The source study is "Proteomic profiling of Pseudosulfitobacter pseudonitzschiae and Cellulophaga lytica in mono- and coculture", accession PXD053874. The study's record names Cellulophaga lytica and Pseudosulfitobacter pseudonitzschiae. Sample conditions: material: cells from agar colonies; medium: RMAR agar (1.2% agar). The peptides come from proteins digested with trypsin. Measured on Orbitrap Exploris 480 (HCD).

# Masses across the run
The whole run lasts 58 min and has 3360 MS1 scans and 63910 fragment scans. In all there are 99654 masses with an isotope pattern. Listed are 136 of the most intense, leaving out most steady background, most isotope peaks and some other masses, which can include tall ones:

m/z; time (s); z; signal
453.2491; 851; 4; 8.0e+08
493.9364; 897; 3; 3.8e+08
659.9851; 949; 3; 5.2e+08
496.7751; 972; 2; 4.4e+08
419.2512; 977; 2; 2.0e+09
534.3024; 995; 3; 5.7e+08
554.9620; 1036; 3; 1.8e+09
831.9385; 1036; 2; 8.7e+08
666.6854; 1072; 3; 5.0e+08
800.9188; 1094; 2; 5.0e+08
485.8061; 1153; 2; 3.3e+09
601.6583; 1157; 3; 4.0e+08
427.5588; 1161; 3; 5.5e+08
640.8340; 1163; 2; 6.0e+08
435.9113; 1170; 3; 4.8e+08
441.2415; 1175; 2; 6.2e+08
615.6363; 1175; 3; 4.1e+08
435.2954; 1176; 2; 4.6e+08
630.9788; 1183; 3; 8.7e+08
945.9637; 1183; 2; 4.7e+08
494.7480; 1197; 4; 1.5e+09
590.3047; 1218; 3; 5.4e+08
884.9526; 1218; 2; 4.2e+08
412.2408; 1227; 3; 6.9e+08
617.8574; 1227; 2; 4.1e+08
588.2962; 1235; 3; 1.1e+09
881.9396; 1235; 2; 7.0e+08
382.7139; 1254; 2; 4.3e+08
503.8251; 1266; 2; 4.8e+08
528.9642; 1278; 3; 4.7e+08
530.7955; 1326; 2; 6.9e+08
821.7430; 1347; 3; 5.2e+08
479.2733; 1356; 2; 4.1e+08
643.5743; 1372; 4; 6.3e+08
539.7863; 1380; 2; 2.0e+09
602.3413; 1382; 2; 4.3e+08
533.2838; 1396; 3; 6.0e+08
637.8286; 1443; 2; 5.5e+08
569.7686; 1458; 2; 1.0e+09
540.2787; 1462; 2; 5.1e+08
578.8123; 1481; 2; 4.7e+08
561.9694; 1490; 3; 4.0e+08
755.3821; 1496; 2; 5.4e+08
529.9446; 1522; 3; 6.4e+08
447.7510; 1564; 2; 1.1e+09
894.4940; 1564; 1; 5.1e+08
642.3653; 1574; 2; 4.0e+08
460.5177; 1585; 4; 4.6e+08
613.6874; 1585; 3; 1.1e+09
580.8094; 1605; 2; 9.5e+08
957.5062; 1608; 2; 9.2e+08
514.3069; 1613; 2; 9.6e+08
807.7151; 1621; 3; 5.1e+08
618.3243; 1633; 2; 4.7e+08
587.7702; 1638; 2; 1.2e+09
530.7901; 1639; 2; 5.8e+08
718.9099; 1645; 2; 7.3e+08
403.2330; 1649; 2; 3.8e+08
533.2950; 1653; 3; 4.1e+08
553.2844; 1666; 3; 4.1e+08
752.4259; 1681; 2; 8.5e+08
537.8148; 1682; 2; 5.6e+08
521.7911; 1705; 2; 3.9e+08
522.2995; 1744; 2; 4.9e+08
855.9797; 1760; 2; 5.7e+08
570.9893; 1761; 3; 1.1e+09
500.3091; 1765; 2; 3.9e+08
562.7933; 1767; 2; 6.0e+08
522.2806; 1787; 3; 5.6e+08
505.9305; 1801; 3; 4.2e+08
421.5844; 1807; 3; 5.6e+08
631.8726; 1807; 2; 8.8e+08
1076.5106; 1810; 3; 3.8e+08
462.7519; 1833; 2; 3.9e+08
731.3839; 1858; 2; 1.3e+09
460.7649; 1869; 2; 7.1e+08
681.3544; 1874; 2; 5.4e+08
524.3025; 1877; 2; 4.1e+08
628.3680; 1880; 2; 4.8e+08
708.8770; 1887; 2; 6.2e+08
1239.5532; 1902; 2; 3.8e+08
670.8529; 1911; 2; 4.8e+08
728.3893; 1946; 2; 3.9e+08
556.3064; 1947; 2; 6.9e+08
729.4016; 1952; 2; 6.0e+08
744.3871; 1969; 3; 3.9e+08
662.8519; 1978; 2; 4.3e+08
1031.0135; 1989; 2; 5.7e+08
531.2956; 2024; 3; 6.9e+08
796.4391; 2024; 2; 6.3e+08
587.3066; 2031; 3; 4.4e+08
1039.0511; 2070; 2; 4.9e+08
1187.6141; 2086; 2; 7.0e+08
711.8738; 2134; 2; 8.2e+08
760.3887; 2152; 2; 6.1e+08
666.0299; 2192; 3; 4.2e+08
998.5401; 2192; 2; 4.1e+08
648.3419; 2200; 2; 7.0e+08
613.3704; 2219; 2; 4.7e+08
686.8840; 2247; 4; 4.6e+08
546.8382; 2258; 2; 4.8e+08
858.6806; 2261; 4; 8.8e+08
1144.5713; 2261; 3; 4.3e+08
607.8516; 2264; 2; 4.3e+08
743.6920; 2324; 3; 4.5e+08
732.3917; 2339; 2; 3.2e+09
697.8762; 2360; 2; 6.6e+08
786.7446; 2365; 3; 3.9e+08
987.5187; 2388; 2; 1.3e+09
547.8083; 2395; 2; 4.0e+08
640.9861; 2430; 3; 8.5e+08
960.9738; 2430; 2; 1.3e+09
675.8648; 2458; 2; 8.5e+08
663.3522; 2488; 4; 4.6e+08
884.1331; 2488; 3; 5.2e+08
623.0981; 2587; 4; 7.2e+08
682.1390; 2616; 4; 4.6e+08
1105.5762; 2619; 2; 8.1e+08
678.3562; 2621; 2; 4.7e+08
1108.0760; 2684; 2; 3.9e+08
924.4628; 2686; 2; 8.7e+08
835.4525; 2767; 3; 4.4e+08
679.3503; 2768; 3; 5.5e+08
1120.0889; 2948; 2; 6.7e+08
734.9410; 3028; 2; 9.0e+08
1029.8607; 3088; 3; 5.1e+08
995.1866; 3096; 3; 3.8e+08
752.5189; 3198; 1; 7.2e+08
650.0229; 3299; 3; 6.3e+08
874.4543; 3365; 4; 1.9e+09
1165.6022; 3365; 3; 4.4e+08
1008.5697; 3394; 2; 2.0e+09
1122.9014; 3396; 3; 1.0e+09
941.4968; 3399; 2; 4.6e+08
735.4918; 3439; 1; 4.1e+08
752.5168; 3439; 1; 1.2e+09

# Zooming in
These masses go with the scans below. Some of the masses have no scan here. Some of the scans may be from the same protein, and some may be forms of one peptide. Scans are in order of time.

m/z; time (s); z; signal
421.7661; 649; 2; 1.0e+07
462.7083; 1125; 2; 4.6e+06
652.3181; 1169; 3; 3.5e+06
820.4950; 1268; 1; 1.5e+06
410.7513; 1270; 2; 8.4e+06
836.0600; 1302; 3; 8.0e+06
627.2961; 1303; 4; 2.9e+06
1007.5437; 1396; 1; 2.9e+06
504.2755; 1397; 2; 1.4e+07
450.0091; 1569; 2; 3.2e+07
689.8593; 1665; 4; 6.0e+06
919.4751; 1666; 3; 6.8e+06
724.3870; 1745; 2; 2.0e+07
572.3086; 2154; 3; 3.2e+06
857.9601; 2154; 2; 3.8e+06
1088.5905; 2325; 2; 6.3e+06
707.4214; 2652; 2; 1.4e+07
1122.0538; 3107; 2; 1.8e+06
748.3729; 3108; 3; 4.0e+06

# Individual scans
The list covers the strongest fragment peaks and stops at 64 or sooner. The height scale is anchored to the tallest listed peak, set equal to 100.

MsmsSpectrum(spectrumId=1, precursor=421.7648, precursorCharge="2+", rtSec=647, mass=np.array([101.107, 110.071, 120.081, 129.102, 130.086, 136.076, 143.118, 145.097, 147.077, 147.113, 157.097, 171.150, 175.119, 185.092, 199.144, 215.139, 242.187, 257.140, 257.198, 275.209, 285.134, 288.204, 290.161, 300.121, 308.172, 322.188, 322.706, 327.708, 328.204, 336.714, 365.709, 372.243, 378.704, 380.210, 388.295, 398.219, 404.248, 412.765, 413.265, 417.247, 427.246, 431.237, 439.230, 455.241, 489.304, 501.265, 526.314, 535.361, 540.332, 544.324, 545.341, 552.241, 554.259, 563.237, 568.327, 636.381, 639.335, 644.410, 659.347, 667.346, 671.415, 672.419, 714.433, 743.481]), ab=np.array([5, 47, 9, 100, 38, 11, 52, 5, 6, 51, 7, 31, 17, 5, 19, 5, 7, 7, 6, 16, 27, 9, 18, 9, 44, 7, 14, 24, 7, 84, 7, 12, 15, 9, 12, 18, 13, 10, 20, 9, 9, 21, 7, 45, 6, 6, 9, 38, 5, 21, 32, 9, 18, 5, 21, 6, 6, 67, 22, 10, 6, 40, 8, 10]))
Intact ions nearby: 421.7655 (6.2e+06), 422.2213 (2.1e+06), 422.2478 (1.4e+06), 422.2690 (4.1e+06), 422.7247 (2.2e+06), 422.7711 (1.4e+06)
Shortlist:
* GIHFIKK: 90%
Matched peaks:
129.10  y1-H2O+
336.71  y5++
143.12  a2+
147.11  y1+
110.07  H immonium
455.24  b4+
308.17  b3+
672.42  y5+
535.36  y4+
130.09  y1-NH3+
285.13  internal HF
568.33  b5+
398.22  internal IHF
290.16  b3-H2O+
275.21  y2+
388.30  y3+
412.77  precursor-H2O++
120.08  F immonium
427.25  a4+
526.31  internal HFIK
242.19  internal IK
328.20  y5-NH3++
257.14  internal HF-CO
257.20  y2-H2O+
540.33  a5+
101.11  K immonium

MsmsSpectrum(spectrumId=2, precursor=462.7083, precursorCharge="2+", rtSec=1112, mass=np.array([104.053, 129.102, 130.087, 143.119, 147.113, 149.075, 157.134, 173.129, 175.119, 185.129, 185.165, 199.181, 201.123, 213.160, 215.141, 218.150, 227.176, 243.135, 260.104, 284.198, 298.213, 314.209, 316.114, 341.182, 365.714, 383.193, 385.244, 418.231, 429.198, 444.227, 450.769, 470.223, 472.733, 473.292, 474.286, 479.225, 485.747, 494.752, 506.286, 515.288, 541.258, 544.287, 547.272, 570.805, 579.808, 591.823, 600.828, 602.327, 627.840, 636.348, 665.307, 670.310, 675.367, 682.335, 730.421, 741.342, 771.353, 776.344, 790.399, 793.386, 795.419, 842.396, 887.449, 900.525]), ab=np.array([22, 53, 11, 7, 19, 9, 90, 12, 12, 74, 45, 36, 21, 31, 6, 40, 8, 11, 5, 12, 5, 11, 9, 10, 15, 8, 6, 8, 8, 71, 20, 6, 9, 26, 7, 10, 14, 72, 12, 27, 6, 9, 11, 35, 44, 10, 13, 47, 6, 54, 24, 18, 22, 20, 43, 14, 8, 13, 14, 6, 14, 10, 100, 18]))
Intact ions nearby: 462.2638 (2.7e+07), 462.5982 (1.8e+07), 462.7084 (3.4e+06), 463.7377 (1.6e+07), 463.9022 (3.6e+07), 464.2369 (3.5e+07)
Shortlist:
* MQWC[+71.0371]TGK: 90%
Matched peaks:
129.10  y1-H2O+
665.31  y5+
104.05  M immonium
147.11  y1+
776.34  y6-NH3+
130.09  y1-NH3+
479.23  y4+
260.10  b2+

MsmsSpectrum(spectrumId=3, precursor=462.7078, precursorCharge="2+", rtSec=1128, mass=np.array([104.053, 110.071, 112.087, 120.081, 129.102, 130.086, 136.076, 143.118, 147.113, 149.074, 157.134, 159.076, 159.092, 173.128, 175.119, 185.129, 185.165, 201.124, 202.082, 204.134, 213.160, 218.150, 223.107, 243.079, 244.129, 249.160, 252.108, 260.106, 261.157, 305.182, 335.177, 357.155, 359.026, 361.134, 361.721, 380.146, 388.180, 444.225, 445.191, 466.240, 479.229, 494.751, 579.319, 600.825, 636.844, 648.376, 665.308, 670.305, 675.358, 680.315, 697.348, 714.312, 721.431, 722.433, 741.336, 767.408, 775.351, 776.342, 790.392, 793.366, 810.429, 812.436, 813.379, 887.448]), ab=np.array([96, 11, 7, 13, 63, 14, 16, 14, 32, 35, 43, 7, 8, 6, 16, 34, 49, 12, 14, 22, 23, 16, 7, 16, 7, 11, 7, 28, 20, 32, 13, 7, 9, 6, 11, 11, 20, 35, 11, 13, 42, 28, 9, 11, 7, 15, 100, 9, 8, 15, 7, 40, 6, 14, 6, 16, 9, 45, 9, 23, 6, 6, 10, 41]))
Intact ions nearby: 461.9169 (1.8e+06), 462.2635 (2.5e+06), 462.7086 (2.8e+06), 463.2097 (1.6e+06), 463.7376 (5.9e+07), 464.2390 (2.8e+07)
The same precursor as scan 2 and at about the same time. Shared peaks include that scan's b2+, y1+, y4+ and y5+.
Shortlist:
* MQWC[+71.0371]TGK: 90%
Matched peaks:
665.31  y5+
104.05  M immonium
129.10  y1-H2O+
776.34  y6-NH3+
479.23  y4+
147.11  y1+
305.18  y3+
260.11  b2+
793.37  y6+
204.13  y2+
388.18  y6-H2O++
243.08  b2-NH3+
130.09  y1-NH3+
775.35  y6-H2O+
159.09  W immonium

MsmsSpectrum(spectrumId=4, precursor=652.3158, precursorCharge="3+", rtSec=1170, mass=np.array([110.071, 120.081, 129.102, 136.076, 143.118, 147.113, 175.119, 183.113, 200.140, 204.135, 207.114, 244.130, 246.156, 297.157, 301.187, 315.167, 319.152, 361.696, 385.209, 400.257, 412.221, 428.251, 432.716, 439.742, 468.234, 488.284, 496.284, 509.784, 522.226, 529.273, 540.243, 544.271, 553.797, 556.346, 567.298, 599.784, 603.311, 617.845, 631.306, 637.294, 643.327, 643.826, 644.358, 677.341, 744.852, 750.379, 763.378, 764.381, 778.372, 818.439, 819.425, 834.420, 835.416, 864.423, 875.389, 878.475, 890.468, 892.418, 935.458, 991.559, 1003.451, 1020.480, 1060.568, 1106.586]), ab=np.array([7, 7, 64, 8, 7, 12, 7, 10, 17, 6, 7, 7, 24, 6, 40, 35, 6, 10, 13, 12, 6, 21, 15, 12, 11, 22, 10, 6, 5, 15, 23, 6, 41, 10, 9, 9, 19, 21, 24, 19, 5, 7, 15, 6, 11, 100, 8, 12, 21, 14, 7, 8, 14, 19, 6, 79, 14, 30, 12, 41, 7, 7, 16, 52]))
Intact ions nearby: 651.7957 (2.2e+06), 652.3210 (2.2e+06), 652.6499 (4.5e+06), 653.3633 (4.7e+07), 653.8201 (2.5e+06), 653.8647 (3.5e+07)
Shortlist:
* VTHSDPLNAQNFSNEPGK: 99%
Matched peaks:
750.38  b7+
129.10  y1-H2O+
301.19  y3+
892.42  y8+
631.31  y6+
540.24  b5+
778.37  y7+
864.42  b8+
637.29  b6+
432.72  b8++
935.46  b9+
147.11  y1+
468.23  b9++
183.11  b2-H2O+
1003.45  y9-NH3+
110.07  H immonium
1020.48  y9+
120.08  F immonium
204.14  y2+
875.39  y8-NH3+
544.27  y5+
412.22  y4-H2O+
319.15  b6++
522.23  b5-H2O+

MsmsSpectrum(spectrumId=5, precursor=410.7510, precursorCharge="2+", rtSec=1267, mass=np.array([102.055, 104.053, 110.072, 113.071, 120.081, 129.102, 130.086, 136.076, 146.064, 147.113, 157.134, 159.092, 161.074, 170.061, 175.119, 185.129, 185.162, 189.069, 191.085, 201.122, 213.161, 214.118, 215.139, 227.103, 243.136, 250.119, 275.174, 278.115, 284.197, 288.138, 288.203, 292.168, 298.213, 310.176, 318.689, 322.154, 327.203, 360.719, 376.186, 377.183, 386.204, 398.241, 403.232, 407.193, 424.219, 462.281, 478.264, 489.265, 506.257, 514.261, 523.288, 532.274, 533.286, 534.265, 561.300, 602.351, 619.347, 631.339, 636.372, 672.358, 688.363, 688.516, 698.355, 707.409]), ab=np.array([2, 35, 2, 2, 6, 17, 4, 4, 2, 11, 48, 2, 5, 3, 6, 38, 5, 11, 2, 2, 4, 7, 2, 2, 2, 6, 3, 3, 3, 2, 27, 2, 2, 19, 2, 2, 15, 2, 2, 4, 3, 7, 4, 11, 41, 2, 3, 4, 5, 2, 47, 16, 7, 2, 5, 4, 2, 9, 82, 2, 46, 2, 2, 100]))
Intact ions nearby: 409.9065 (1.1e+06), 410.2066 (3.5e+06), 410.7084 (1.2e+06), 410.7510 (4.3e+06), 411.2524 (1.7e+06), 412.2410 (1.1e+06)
Shortlist:
* IAIVNYK: 99%
Matched peaks:
707.41  y6+
636.37  y5+
157.13  a2+
523.29  y4+
424.22  y3+
185.13  b2+
310.18  y2+
129.10  y1-H2O+
327.20  internal IVN
407.19  y3-NH3+
147.11  y1+
398.24  internal AIVN
214.12  internal VN
250.12  internal NY-CO
506.26  y4-NH3+
136.08  Y immonium
377.18  internal VNY
213.16  internal IV
130.09  y1-NH3+
278.12  internal NY
284.20  internal AIV
318.69  y5++
292.17  y2-H2O+
619.35  y5-NH3+
298.21  b3+
Likely co-fragmented peptide: MGVEDLR (2+, m/z 410.21): y1+ 175.12, b2+ 189.07, b3+ 288.14, y2+ 288.20, y3+ 403.23, y4+ 532.27, y5+ 631.34, y6+ 688.36

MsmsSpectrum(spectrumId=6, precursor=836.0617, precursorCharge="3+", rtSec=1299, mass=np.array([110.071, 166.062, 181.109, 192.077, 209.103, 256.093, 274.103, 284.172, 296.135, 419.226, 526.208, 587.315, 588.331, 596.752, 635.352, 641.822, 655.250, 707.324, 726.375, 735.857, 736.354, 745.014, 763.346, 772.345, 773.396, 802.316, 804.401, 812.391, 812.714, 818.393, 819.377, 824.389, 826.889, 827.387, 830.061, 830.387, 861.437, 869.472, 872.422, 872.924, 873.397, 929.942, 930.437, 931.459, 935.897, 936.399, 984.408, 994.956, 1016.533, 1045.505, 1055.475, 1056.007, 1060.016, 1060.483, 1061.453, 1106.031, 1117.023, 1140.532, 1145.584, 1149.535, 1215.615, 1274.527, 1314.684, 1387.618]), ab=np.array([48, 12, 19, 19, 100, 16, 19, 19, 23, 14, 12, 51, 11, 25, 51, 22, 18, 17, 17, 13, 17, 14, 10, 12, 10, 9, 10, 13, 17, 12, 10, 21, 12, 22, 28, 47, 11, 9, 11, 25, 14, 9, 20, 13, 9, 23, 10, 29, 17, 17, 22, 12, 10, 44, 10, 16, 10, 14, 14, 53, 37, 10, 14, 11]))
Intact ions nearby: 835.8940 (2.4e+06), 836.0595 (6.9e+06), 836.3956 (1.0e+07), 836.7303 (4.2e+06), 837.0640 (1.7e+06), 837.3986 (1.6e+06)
Shortlist:
* AHSTGSEDNGVHVGINGTWPASGQK: 90%
Matched peaks:
209.10  b2+
1149.54  y23++
587.32  y6+
110.07  H immonium
830.39  precursor-NH3+++
1215.62  y12+
830.06  precursor-H2O+++
596.75  b12++
296.14  b3+
274.10  internal GSE
181.11  a2+
726.38  y14++
1045.51  y10+
1106.03  y22++
256.09  internal GSE-H2O
1314.68  y13+
1140.53  y23-H2O++
419.23  y4+
931.46  y9+
861.44  y17++
773.40  y7+
1274.53  b13-NH3+

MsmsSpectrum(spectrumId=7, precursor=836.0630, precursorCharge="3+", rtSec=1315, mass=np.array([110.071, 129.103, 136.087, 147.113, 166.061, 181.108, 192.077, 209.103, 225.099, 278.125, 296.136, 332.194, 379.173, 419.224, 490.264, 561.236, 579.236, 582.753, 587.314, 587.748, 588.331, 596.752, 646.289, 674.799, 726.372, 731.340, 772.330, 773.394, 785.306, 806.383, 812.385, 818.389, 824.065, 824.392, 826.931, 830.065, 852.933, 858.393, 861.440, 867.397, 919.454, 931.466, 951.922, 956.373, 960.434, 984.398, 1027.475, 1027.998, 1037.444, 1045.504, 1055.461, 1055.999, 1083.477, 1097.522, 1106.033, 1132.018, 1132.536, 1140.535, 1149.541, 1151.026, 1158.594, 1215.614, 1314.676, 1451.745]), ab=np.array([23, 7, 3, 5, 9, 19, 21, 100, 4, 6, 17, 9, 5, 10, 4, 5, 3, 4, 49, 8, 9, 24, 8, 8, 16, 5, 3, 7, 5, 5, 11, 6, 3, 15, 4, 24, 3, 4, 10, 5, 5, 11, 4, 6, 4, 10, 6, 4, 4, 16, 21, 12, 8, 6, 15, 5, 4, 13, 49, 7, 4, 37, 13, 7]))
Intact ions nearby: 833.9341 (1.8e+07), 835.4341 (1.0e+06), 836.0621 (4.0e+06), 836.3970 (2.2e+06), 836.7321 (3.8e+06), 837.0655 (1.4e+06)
The same precursor as scan 6 and at about the same time. Recurring here: scan 6's y9+, y10+, y12+, y13+, y14++, y17++, y22++ and y23++.
Shortlist:
* AHSTGSEDNGVHVGINGTWPASGQK: 99%
Matched peaks:
209.10  b2+
587.31  y6+
1149.54  y23++
1215.61  y12+
830.07  precursor-H2O+++
596.75  b12++
110.07  H immonium
181.11  a2+
296.14  b3+
726.37  y14++
1045.50  y10+
1106.03  y22++
1140.54  y23-H2O++
1314.68  y13+
812.39  y24+++
931.47  y9+
861.44  y17++
419.22  y4+
332.19  y3+
587.75  b12-H2O++
646.29  b13++
674.80  b14++
773.39  y7+
1451.75  y14+
129.10  y1-H2O+
278.13  b3-H2O+
1097.52  y22-NH3++
956.37  b10+
147.11  y1+
379.17  b4-H2O+
867.40  b18++
785.31  b8+
731.34  b15++
858.39  b18-H2O++
490.26  y5+
951.92  b19-NH3++
1037.44  b11-H2O+
1158.59  y11+
225.10  internal HS
960.43  b19++
852.93  y17-NH3++

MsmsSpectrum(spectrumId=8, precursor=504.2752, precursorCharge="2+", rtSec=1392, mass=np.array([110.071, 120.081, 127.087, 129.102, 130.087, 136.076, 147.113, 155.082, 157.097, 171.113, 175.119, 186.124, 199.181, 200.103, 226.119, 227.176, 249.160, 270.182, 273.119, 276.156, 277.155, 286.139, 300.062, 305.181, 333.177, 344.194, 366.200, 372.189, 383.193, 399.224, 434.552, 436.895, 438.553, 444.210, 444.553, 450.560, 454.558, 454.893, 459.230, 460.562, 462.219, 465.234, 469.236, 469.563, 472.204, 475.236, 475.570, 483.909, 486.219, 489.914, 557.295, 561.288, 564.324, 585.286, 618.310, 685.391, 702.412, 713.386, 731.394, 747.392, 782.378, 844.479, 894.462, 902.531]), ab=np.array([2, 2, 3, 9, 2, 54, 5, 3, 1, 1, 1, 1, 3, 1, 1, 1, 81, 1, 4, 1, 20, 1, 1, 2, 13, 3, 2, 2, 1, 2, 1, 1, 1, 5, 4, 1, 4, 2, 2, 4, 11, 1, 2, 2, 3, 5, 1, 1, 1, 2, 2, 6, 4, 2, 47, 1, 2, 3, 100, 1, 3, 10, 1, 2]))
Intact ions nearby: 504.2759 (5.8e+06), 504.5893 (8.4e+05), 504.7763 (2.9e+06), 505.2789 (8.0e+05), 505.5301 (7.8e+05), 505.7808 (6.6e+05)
Shortlist:
* YIIGVEGEK: 99%
Matched peaks:
731.39  y7+
249.16  a2+
136.08  Y immonium
618.31  y6+
277.16  b2+
333.18  y3+
462.22  y4+
844.48  y8+
129.10  y1-H2O+
561.29  y5+
147.11  y1+
444.21  y4-H2O+
713.39  y7-H2O+
199.18  internal II-CO
130.09  y1-NH3+
366.20  y7++
399.22  internal IGVE
171.11  internal IG
286.14  internal GVE
157.10  internal GV
270.18  internal IGV
276.16  y2+
227.18  internal II

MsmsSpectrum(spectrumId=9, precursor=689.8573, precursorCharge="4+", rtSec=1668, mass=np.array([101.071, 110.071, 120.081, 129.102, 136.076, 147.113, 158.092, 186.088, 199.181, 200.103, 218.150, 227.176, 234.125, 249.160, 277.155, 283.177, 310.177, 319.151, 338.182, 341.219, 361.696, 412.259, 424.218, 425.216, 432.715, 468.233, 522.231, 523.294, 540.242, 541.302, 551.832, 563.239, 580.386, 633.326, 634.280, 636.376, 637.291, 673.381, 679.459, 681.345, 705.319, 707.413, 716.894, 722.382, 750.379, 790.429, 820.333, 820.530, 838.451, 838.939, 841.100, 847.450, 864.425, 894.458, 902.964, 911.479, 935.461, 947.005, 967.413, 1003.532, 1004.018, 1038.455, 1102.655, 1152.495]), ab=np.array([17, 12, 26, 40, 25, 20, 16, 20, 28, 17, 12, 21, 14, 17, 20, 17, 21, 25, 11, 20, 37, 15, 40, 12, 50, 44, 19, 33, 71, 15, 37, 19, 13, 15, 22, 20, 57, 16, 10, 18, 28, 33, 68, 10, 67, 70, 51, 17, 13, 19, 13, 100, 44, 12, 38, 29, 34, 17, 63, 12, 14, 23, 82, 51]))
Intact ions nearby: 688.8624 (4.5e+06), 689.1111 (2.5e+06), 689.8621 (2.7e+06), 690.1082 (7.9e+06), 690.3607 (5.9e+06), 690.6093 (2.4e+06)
Compared with scan 4, this peptide measures about 801.47 Da heavier. The peaks in common include that scan's b6+, b6++, b7+, b8+, b8++, b9+, b9++ and y1+. Shifted by that mass: that scan's y3+ to 1102.66 (y10+ here).
Shortlist:
* VTHSDPLNAQNFSNEPGKIAIVNYK: 99%
Matched peaks:
847.45  y15++
1102.66  y10+
540.24  b5+
790.43  y14++
716.89  y13++
750.38  b7+
637.29  b6+
432.72  b8++
468.23  b9++
864.43  b8+
424.22  y3+
129.10  y1-H2O+
902.96  y16-NH3++
551.83  y10++
935.46  b9+
707.41  y6+
523.29  y4+
911.48  y16++
120.08  F immonium
319.15  b6++
136.08  Y immonium
310.18  y2+
186.09  internal NA
147.11  y1+
636.38  y5+
522.23  b5-H2O+
838.94  y15-NH3++
101.07  Q immonium
283.18  internal PGK
200.10  internal AQ
947.01  y17++
673.38  y12++
158.09  internal NA-CO
1004.02  y18++
580.39  internal PGKIAI
838.45  y15-H2O++
425.22  b4+
110.07  H immonium
338.18  b3+
722.38  a7+

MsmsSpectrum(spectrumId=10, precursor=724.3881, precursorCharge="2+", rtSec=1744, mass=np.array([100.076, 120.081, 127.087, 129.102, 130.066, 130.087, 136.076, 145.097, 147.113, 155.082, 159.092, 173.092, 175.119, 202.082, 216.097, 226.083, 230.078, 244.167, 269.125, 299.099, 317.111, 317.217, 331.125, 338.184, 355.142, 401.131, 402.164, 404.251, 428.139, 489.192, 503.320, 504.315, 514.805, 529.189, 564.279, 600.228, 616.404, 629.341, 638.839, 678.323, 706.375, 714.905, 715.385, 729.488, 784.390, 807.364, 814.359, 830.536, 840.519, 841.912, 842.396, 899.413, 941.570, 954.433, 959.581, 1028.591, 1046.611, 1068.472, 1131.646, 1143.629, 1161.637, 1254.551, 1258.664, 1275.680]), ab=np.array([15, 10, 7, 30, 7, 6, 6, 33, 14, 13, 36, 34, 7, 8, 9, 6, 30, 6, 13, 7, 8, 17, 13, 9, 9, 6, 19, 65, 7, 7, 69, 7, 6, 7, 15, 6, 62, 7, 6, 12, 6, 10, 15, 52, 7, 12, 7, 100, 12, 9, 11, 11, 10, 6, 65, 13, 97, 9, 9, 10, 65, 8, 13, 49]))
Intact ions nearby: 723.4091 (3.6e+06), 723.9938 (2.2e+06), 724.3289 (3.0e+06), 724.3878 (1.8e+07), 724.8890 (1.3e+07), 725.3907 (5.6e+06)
Shortlist:
* ATNDSETLIVSGLK: 99%
Matched peaks:
830.54  y8+
1046.61  y10+
503.32  y5+
1161.64  y11+
404.25  y4+
959.58  y9+
616.40  y6+
729.49  y7+
1275.68  y12+
173.09  b2+
145.10  a2+
129.10  y1-H2O+
230.08  internal ND
402.16  b4+
317.22  y3+
715.39  precursor-H2O++
147.11  y1+
269.13  b3-H2O+
155.08  b2-H2O+
331.13  internal TND
1028.59  y10-H2O+
1258.66  y12-NH3+
1143.63  y11-H2O+
941.57  y9-H2O+
216.10  internal TN
317.11  internal NDS
202.08  internal ND-CO
489.19  b5+
814.36  b8-H2O+
629.34  y12-H2O++
299.10  internal NDS-H2O
514.81  y10-H2O++
130.09  y1-NH3+
600.23  b6-H2O+

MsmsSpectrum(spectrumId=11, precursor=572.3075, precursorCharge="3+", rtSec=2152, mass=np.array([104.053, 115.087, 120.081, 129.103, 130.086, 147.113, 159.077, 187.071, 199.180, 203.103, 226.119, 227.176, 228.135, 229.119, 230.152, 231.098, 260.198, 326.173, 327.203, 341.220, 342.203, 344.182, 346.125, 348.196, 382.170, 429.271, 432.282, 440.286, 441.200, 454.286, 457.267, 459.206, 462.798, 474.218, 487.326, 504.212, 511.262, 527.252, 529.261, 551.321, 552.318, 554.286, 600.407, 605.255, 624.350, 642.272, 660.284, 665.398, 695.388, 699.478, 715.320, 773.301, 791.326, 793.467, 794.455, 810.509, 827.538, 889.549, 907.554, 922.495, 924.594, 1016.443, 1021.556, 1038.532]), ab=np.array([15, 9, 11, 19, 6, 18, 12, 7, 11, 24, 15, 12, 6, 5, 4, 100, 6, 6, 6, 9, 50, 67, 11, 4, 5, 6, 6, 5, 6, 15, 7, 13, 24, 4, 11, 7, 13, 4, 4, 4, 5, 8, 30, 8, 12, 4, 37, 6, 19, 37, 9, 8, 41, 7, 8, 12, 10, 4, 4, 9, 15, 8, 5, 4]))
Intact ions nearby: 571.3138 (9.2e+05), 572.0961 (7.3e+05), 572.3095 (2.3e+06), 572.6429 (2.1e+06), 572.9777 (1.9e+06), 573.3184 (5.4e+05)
Shortlist:
* DATKEDMPQVLNLIK: 99%
Matched peaks:
791.33  b7+
660.28  b6+
699.48  y6+
600.41  y5+
462.80  y8++
129.10  y1-H2O+
147.11  y1+
104.05  M immonium
924.59  y8+
454.29  y8-NH3++
159.08  a2+
810.51  y7-NH3+
487.33  y4+
827.54  y7+
341.22  internal QVL
1016.44  b9+
504.21  internal KEDM
187.07  b2+
130.09  y1-NH3+
665.40  internal PQVLNL
260.20  y2+
327.20  internal VLN
440.29  internal VLNL
552.32  internal PQVLN
474.22  internal TKED
642.27  b6-H2O+
527.25  b5-H2O+

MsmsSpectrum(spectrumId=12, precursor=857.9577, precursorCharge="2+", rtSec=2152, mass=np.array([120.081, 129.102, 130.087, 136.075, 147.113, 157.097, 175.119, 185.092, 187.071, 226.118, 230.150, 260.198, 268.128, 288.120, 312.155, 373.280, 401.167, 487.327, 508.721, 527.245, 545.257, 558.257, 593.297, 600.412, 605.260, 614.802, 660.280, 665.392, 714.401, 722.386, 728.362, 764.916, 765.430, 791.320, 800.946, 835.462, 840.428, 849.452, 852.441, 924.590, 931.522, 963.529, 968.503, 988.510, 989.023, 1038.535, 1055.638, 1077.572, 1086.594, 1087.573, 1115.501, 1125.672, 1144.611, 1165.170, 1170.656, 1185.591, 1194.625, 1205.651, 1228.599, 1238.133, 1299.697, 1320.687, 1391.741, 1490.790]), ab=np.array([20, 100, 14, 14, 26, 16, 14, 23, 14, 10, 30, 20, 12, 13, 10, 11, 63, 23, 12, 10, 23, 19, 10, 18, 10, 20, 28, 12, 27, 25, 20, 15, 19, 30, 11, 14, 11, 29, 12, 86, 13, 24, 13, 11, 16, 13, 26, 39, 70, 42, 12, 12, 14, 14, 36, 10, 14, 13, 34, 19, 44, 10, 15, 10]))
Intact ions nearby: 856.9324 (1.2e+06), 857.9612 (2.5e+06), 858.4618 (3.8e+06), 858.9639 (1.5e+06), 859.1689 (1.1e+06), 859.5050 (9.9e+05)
The same neutral mass as scan 11, at another charge and at about the same time. Shared peaks include that scan's b2+, b6+, b7+, y1+, y2+, y4+, y5+ and y8+.
Shortlist:
* DATKEDMPQVLNLIK: 99%
Matched peaks:
129.10  y1-H2O+
924.59  y8+
1299.70  y11+
1170.66  y10+
1228.60  b11+
791.32  b7+
230.15  internal TK
849.45  precursor-NH3++
660.28  b6+
714.40  y12++
147.11  y1+
1055.64  y9+
545.26  b5+
487.33  y4+
260.20  y2+
614.80  b11++
728.36  b13++
558.26  b10++
600.41  y5+
764.92  y13++
187.07  b2+
130.09  y1-NH3+
288.12  b3+
508.72  b9++
1115.50  b10+
373.28  y3+
527.25  b5-H2O+
226.12  internal PQ

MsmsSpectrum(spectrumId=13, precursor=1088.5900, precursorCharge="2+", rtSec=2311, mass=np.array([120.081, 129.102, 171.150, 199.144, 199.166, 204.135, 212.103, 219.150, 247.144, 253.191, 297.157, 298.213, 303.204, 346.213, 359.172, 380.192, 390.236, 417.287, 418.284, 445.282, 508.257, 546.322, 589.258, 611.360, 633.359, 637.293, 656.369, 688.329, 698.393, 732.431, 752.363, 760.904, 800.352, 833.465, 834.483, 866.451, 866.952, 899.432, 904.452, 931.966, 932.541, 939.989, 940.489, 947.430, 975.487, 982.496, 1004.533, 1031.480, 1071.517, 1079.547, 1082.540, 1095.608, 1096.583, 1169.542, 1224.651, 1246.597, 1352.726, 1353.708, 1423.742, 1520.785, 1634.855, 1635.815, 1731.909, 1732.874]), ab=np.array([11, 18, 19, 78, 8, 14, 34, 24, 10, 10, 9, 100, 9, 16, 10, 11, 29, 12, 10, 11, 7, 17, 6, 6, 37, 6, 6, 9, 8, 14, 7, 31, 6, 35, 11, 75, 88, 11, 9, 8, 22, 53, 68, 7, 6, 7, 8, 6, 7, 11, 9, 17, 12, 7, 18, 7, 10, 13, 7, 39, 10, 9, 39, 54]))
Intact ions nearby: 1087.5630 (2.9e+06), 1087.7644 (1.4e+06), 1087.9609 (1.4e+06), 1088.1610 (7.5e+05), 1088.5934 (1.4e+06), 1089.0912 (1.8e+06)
Shortlist:
* VVVFPNPAQEYVTVSGVSVGK: 99%
Matched peaks:
298.21  b3+
866.95  y17++ isotope
199.14  b2+
866.45  y17++
940.49  y18++ isotope
939.99  y18++
1731.91  y17+
1520.79  y15+
633.36  y7+
833.47  y9+
212.10  internal PN
760.90  y15++
390.24  y4+
219.15  internal VF-CO
932.54  y10+
171.15  a2+
129.10  y1-H2O+
1224.65  y12+
546.32  y6+
1095.61  y11+
346.21  internal VVF
732.43  y8+
204.14  y2+
417.29  a4+
445.28  b4+
380.19  internal PNPA
120.08  F immonium
359.17  internal FPN
247.14  internal VF
1634.86  y16+
1352.73  y13+
688.33  internal PAQEYV
297.16  internal PAQ
303.20  y3+
508.26  internal PNPAQ
1423.74  y14+
637.29  internal PNPAQE
656.37  b6+

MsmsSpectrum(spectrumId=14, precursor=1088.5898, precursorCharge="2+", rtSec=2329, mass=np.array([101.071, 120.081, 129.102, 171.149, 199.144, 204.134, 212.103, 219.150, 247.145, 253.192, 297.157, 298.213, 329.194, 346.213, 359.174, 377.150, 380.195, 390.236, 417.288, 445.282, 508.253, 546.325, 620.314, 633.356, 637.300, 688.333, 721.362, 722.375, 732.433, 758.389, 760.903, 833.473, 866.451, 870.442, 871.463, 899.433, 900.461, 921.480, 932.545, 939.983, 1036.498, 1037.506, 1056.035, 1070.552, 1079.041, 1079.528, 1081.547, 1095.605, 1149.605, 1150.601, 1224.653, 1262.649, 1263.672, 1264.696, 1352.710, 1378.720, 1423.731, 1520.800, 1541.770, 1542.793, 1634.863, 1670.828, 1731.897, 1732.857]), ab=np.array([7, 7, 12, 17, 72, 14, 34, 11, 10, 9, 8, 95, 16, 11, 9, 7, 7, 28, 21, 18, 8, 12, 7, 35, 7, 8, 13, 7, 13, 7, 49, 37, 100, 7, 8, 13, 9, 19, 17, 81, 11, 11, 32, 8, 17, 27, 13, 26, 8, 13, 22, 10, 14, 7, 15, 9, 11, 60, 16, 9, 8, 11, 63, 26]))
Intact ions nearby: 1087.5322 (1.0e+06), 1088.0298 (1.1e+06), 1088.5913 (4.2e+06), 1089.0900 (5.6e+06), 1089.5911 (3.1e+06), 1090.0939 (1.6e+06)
Same precursor as scan 13 and at about the same time. Recurring here: scan 13's y11+, y12+, y13+, y15+, y15++, y17+, y17++ and y18++.
Shortlist:
* VVVFPNPAQEYVTVSGVSVGK: 99%
Matched peaks:
866.45  y17++
298.21  b3+
939.98  y18++
199.14  b2+
1731.90  y17+
1520.80  y15+
760.90  y15++
833.47  y9+
633.36  y7+
212.10  internal PN
390.24  y4+
1095.61  y11+
1224.65  y12+
417.29  a4+
445.28  b4+
932.55  y10+
171.15  a2+
1352.71  y13+
204.13  y2+
732.43  y8+
129.10  y1-H2O+
546.33  y6+
219.15  internal VF-CO
346.21  internal VVF
247.15  internal VF
359.17  internal FPN
508.25  internal PNPAQ
688.33  internal PAQEYV
297.16  internal PAQ
380.20  internal PNPA
120.08  F immonium
101.07  Q immonium

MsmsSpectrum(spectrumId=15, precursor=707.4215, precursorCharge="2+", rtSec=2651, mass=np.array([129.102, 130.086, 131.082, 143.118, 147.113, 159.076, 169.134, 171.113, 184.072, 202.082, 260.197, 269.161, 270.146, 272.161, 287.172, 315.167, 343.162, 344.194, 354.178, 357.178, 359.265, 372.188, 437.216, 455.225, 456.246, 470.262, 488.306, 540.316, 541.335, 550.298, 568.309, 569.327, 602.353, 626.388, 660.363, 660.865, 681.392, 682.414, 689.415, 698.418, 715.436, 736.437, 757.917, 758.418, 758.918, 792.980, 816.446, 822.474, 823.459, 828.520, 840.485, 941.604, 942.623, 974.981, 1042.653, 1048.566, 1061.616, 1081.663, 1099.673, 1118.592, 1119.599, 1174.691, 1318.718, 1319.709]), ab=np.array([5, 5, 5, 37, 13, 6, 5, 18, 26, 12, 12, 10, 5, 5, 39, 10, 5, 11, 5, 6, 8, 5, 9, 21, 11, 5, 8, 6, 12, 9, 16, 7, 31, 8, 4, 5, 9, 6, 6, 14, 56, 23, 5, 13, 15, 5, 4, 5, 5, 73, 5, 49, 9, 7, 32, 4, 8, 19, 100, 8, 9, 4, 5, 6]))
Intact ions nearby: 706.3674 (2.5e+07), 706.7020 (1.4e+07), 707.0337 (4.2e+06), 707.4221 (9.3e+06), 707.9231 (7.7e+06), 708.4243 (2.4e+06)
Shortlist:
* GSGIGTLLLNEVIK: 99%
Matched peaks:
1099.67  y10+
828.52  y7+
715.44  y6+
941.60  y8+
287.17  a4+
143.12  internal GI-CO
1042.65  y9+
602.35  y5+
184.07  b3-H2O+
455.23  b6-H2O+
1081.66  y10-H2O+
171.11  internal GI
568.31  b7-H2O+
698.42  precursor-H2O++
147.11  y1+
541.34  y10-H2O++
202.08  b3+
260.20  y2+
344.19  a5+
456.25  internal LNEV
315.17  b4+
681.39  b8-H2O+
359.27  y3+
488.31  y4+
626.39  y12-H2O++
159.08  internal GT
357.18  internal LNE
130.09  y1-NH3+
354.18  b5-H2O+
343.16  internal NEV
129.10  y1-H2O+
470.26  internal LLNE
131.08  internal GT-CO
372.19  b5+
272.16  internal IGT

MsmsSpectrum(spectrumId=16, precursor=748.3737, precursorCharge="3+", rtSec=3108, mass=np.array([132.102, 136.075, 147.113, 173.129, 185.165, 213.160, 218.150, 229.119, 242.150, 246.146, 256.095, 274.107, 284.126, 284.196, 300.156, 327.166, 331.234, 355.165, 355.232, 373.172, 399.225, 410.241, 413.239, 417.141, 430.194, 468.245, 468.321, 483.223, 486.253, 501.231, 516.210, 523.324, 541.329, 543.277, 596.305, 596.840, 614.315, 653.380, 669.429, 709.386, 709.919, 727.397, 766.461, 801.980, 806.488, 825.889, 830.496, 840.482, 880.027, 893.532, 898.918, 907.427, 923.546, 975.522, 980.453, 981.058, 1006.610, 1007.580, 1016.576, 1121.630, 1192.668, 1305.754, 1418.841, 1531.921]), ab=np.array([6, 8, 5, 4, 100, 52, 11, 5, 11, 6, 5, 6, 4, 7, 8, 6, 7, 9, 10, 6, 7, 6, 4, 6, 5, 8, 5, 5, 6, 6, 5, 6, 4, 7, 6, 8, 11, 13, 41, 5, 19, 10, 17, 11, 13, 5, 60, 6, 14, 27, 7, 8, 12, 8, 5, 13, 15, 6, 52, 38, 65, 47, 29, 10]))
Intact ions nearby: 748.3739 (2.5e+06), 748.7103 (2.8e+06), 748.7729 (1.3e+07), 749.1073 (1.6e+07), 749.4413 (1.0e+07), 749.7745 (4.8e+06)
Shortlist:
* DWDVVHLDEKGIENYIANL: 90%
Matched peaks:
300.16  y3-NH3+
136.08  Y immonium
907.43  b15++
898.92  b15-NH3++
417.14  b3+
246.15  y2+
132.10  y1+
229.12  y2-NH3+
825.89  b14++
516.21  b4+
980.45  b8+
413.24  y4-NH3+
Likely co-fragmented peptide: VIADSVGALLLADISHPAGLIAK (3+, m/z 748.77): y1+ 147.11, b2+ 213.16, y2+ 218.15, b3+ 284.20, y3+ 331.23, b4+ 399.23, b5+ 486.25, y7+ 669.43, y8+ 806.49, y10+ 1006.61, y11+ 1121.63, y12+ 1192.67, y13+ 1305.75, y14+ 1418.84, y15+ 1531.92

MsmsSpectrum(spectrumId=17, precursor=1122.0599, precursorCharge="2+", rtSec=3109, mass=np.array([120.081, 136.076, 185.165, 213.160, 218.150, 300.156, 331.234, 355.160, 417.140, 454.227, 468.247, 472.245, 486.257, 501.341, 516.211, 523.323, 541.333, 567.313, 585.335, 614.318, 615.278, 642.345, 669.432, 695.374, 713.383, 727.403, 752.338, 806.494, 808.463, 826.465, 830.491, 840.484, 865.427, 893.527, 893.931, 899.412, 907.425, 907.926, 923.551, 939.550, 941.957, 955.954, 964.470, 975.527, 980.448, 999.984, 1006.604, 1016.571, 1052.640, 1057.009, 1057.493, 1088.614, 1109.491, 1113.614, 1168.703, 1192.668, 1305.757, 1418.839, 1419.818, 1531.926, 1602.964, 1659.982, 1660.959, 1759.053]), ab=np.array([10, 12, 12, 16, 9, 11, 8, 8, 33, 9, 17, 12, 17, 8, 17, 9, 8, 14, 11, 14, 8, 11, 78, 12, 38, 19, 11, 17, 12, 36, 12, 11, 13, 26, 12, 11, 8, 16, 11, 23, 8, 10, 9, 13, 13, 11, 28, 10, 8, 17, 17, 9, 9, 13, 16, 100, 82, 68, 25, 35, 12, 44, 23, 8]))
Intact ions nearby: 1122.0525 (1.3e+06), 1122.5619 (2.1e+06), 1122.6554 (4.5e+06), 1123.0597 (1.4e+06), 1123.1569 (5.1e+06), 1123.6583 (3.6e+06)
The same neutral mass as scan 16, in a different charge state and at about the same time. Shared peaks include that scan's b3+, b4+, b8+ and b15++.
Shortlist:
* DWDVVHLDEKGIENYIANL: 90%
Matched peaks:
417.14  b3+
516.21  b4+
907.93  b15++ isotope
865.43  b7+
980.45  b8+
136.08  Y immonium
300.16  y3-NH3+
752.34  b6+
1109.49  b9+
907.43  b15++
615.28  b5+
Likely co-fragmented peptide: VIADSVGALLLADISHPAGLIAK (2+, m/z 1122.65): b2+ 213.16, y2+ 218.15, y3+ 331.23, b5+ 486.26, y5+ 501.34, b7+ 642.35, y7+ 669.43, b8+ 713.38, y8+ 806.49, b9+ 826.47, y9+ 893.53, b10+ 939.55, y10+ 1006.60, b11+ 1052.64, y12+ 1192.67, y13+ 1305.76, y14+ 1418.84, y15+ 1531.93, y16+ 1602.96, y17+ 1659.98, y18+ 1759.05

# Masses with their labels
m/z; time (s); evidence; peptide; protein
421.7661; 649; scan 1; GIHFIKK; Carbohydrate binding family 6 (F0RDX6)
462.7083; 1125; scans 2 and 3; MQWC[+71.0371]TGK; Carbohydrate binding family 6 (F0RDX6)
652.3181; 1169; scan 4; VTHSDPLNAQNFSNEPGK; Carbohydrate binding family 6 (F0RDX6)
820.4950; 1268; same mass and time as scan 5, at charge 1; IAIVNYK; Carbohydrate binding family 6 (F0RDX6)
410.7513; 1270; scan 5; IAIVNYK; Carbohydrate binding family 6 (F0RDX6)
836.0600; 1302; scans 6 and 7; AHSTGSEDNGVHVGINGTWPASGQK; Carbohydrate binding family 6 (F0RDX6)
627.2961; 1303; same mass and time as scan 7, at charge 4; AHSTGSEDNGVHVGINGTWPASGQK; Carbohydrate binding family 6 (F0RDX6)
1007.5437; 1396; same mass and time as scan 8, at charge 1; YIIGVEGEK; Carbohydrate binding family 6 (F0RDX6)
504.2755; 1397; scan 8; YIIGVEGEK; Carbohydrate binding family 6 (F0RDX6)
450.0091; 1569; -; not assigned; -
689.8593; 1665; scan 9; VTHSDPLNAQNFSNEPGKIAIVNYK; Carbohydrate binding family 6 (F0RDX6)
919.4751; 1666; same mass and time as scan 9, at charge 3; VTHSDPLNAQNFSNEPGKIAIVNYK; Carbohydrate binding family 6 (F0RDX6)
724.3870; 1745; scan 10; ATNDSETLIVSGLK; Carbohydrate binding family 6 (F0RDX6)
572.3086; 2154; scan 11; DATKEDMPQVLNLIK; GCN5-related N-acetyltransferase (F0RBF2)
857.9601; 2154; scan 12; DATKEDMPQVLNLIK; GCN5-related N-acetyltransferase (F0RBF2)
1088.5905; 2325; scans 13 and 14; VVVFPNPAQEYVTVSGVSVGK; Carbohydrate binding family 6 (F0RDX6)
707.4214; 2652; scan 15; GSGIGTLLLNEVIK; GCN5-related N-acetyltransferase (F0RBF2)
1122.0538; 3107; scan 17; DWDVVHLDEKGIENYIANL; GCN5-related N-acetyltransferase (F0RBF2)
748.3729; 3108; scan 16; DWDVVHLDEKGIENYIANL; GCN5-related N-acetyltransferase (F0RBF2)

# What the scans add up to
- Scans 1, 2, 3, 4, 5, 6, 7, 8, 9, 10, 13 and 14: 9 peptides of Carbohydrate binding family 6 (Celly_3114, F0RDX6). These scans cover residues 1008-1032, 1047-1078, 1164-1184, 1201-1214 and 1218-1233 of its 1233 residues.
- Scans 11, 12, 15, 16 and 17: 3 peptides of GCN5-related N-acetyltransferase (Celly_1750, F0RBF2). These scans cover residues 7-21, 93-106 and 141-159 of its 159 residues.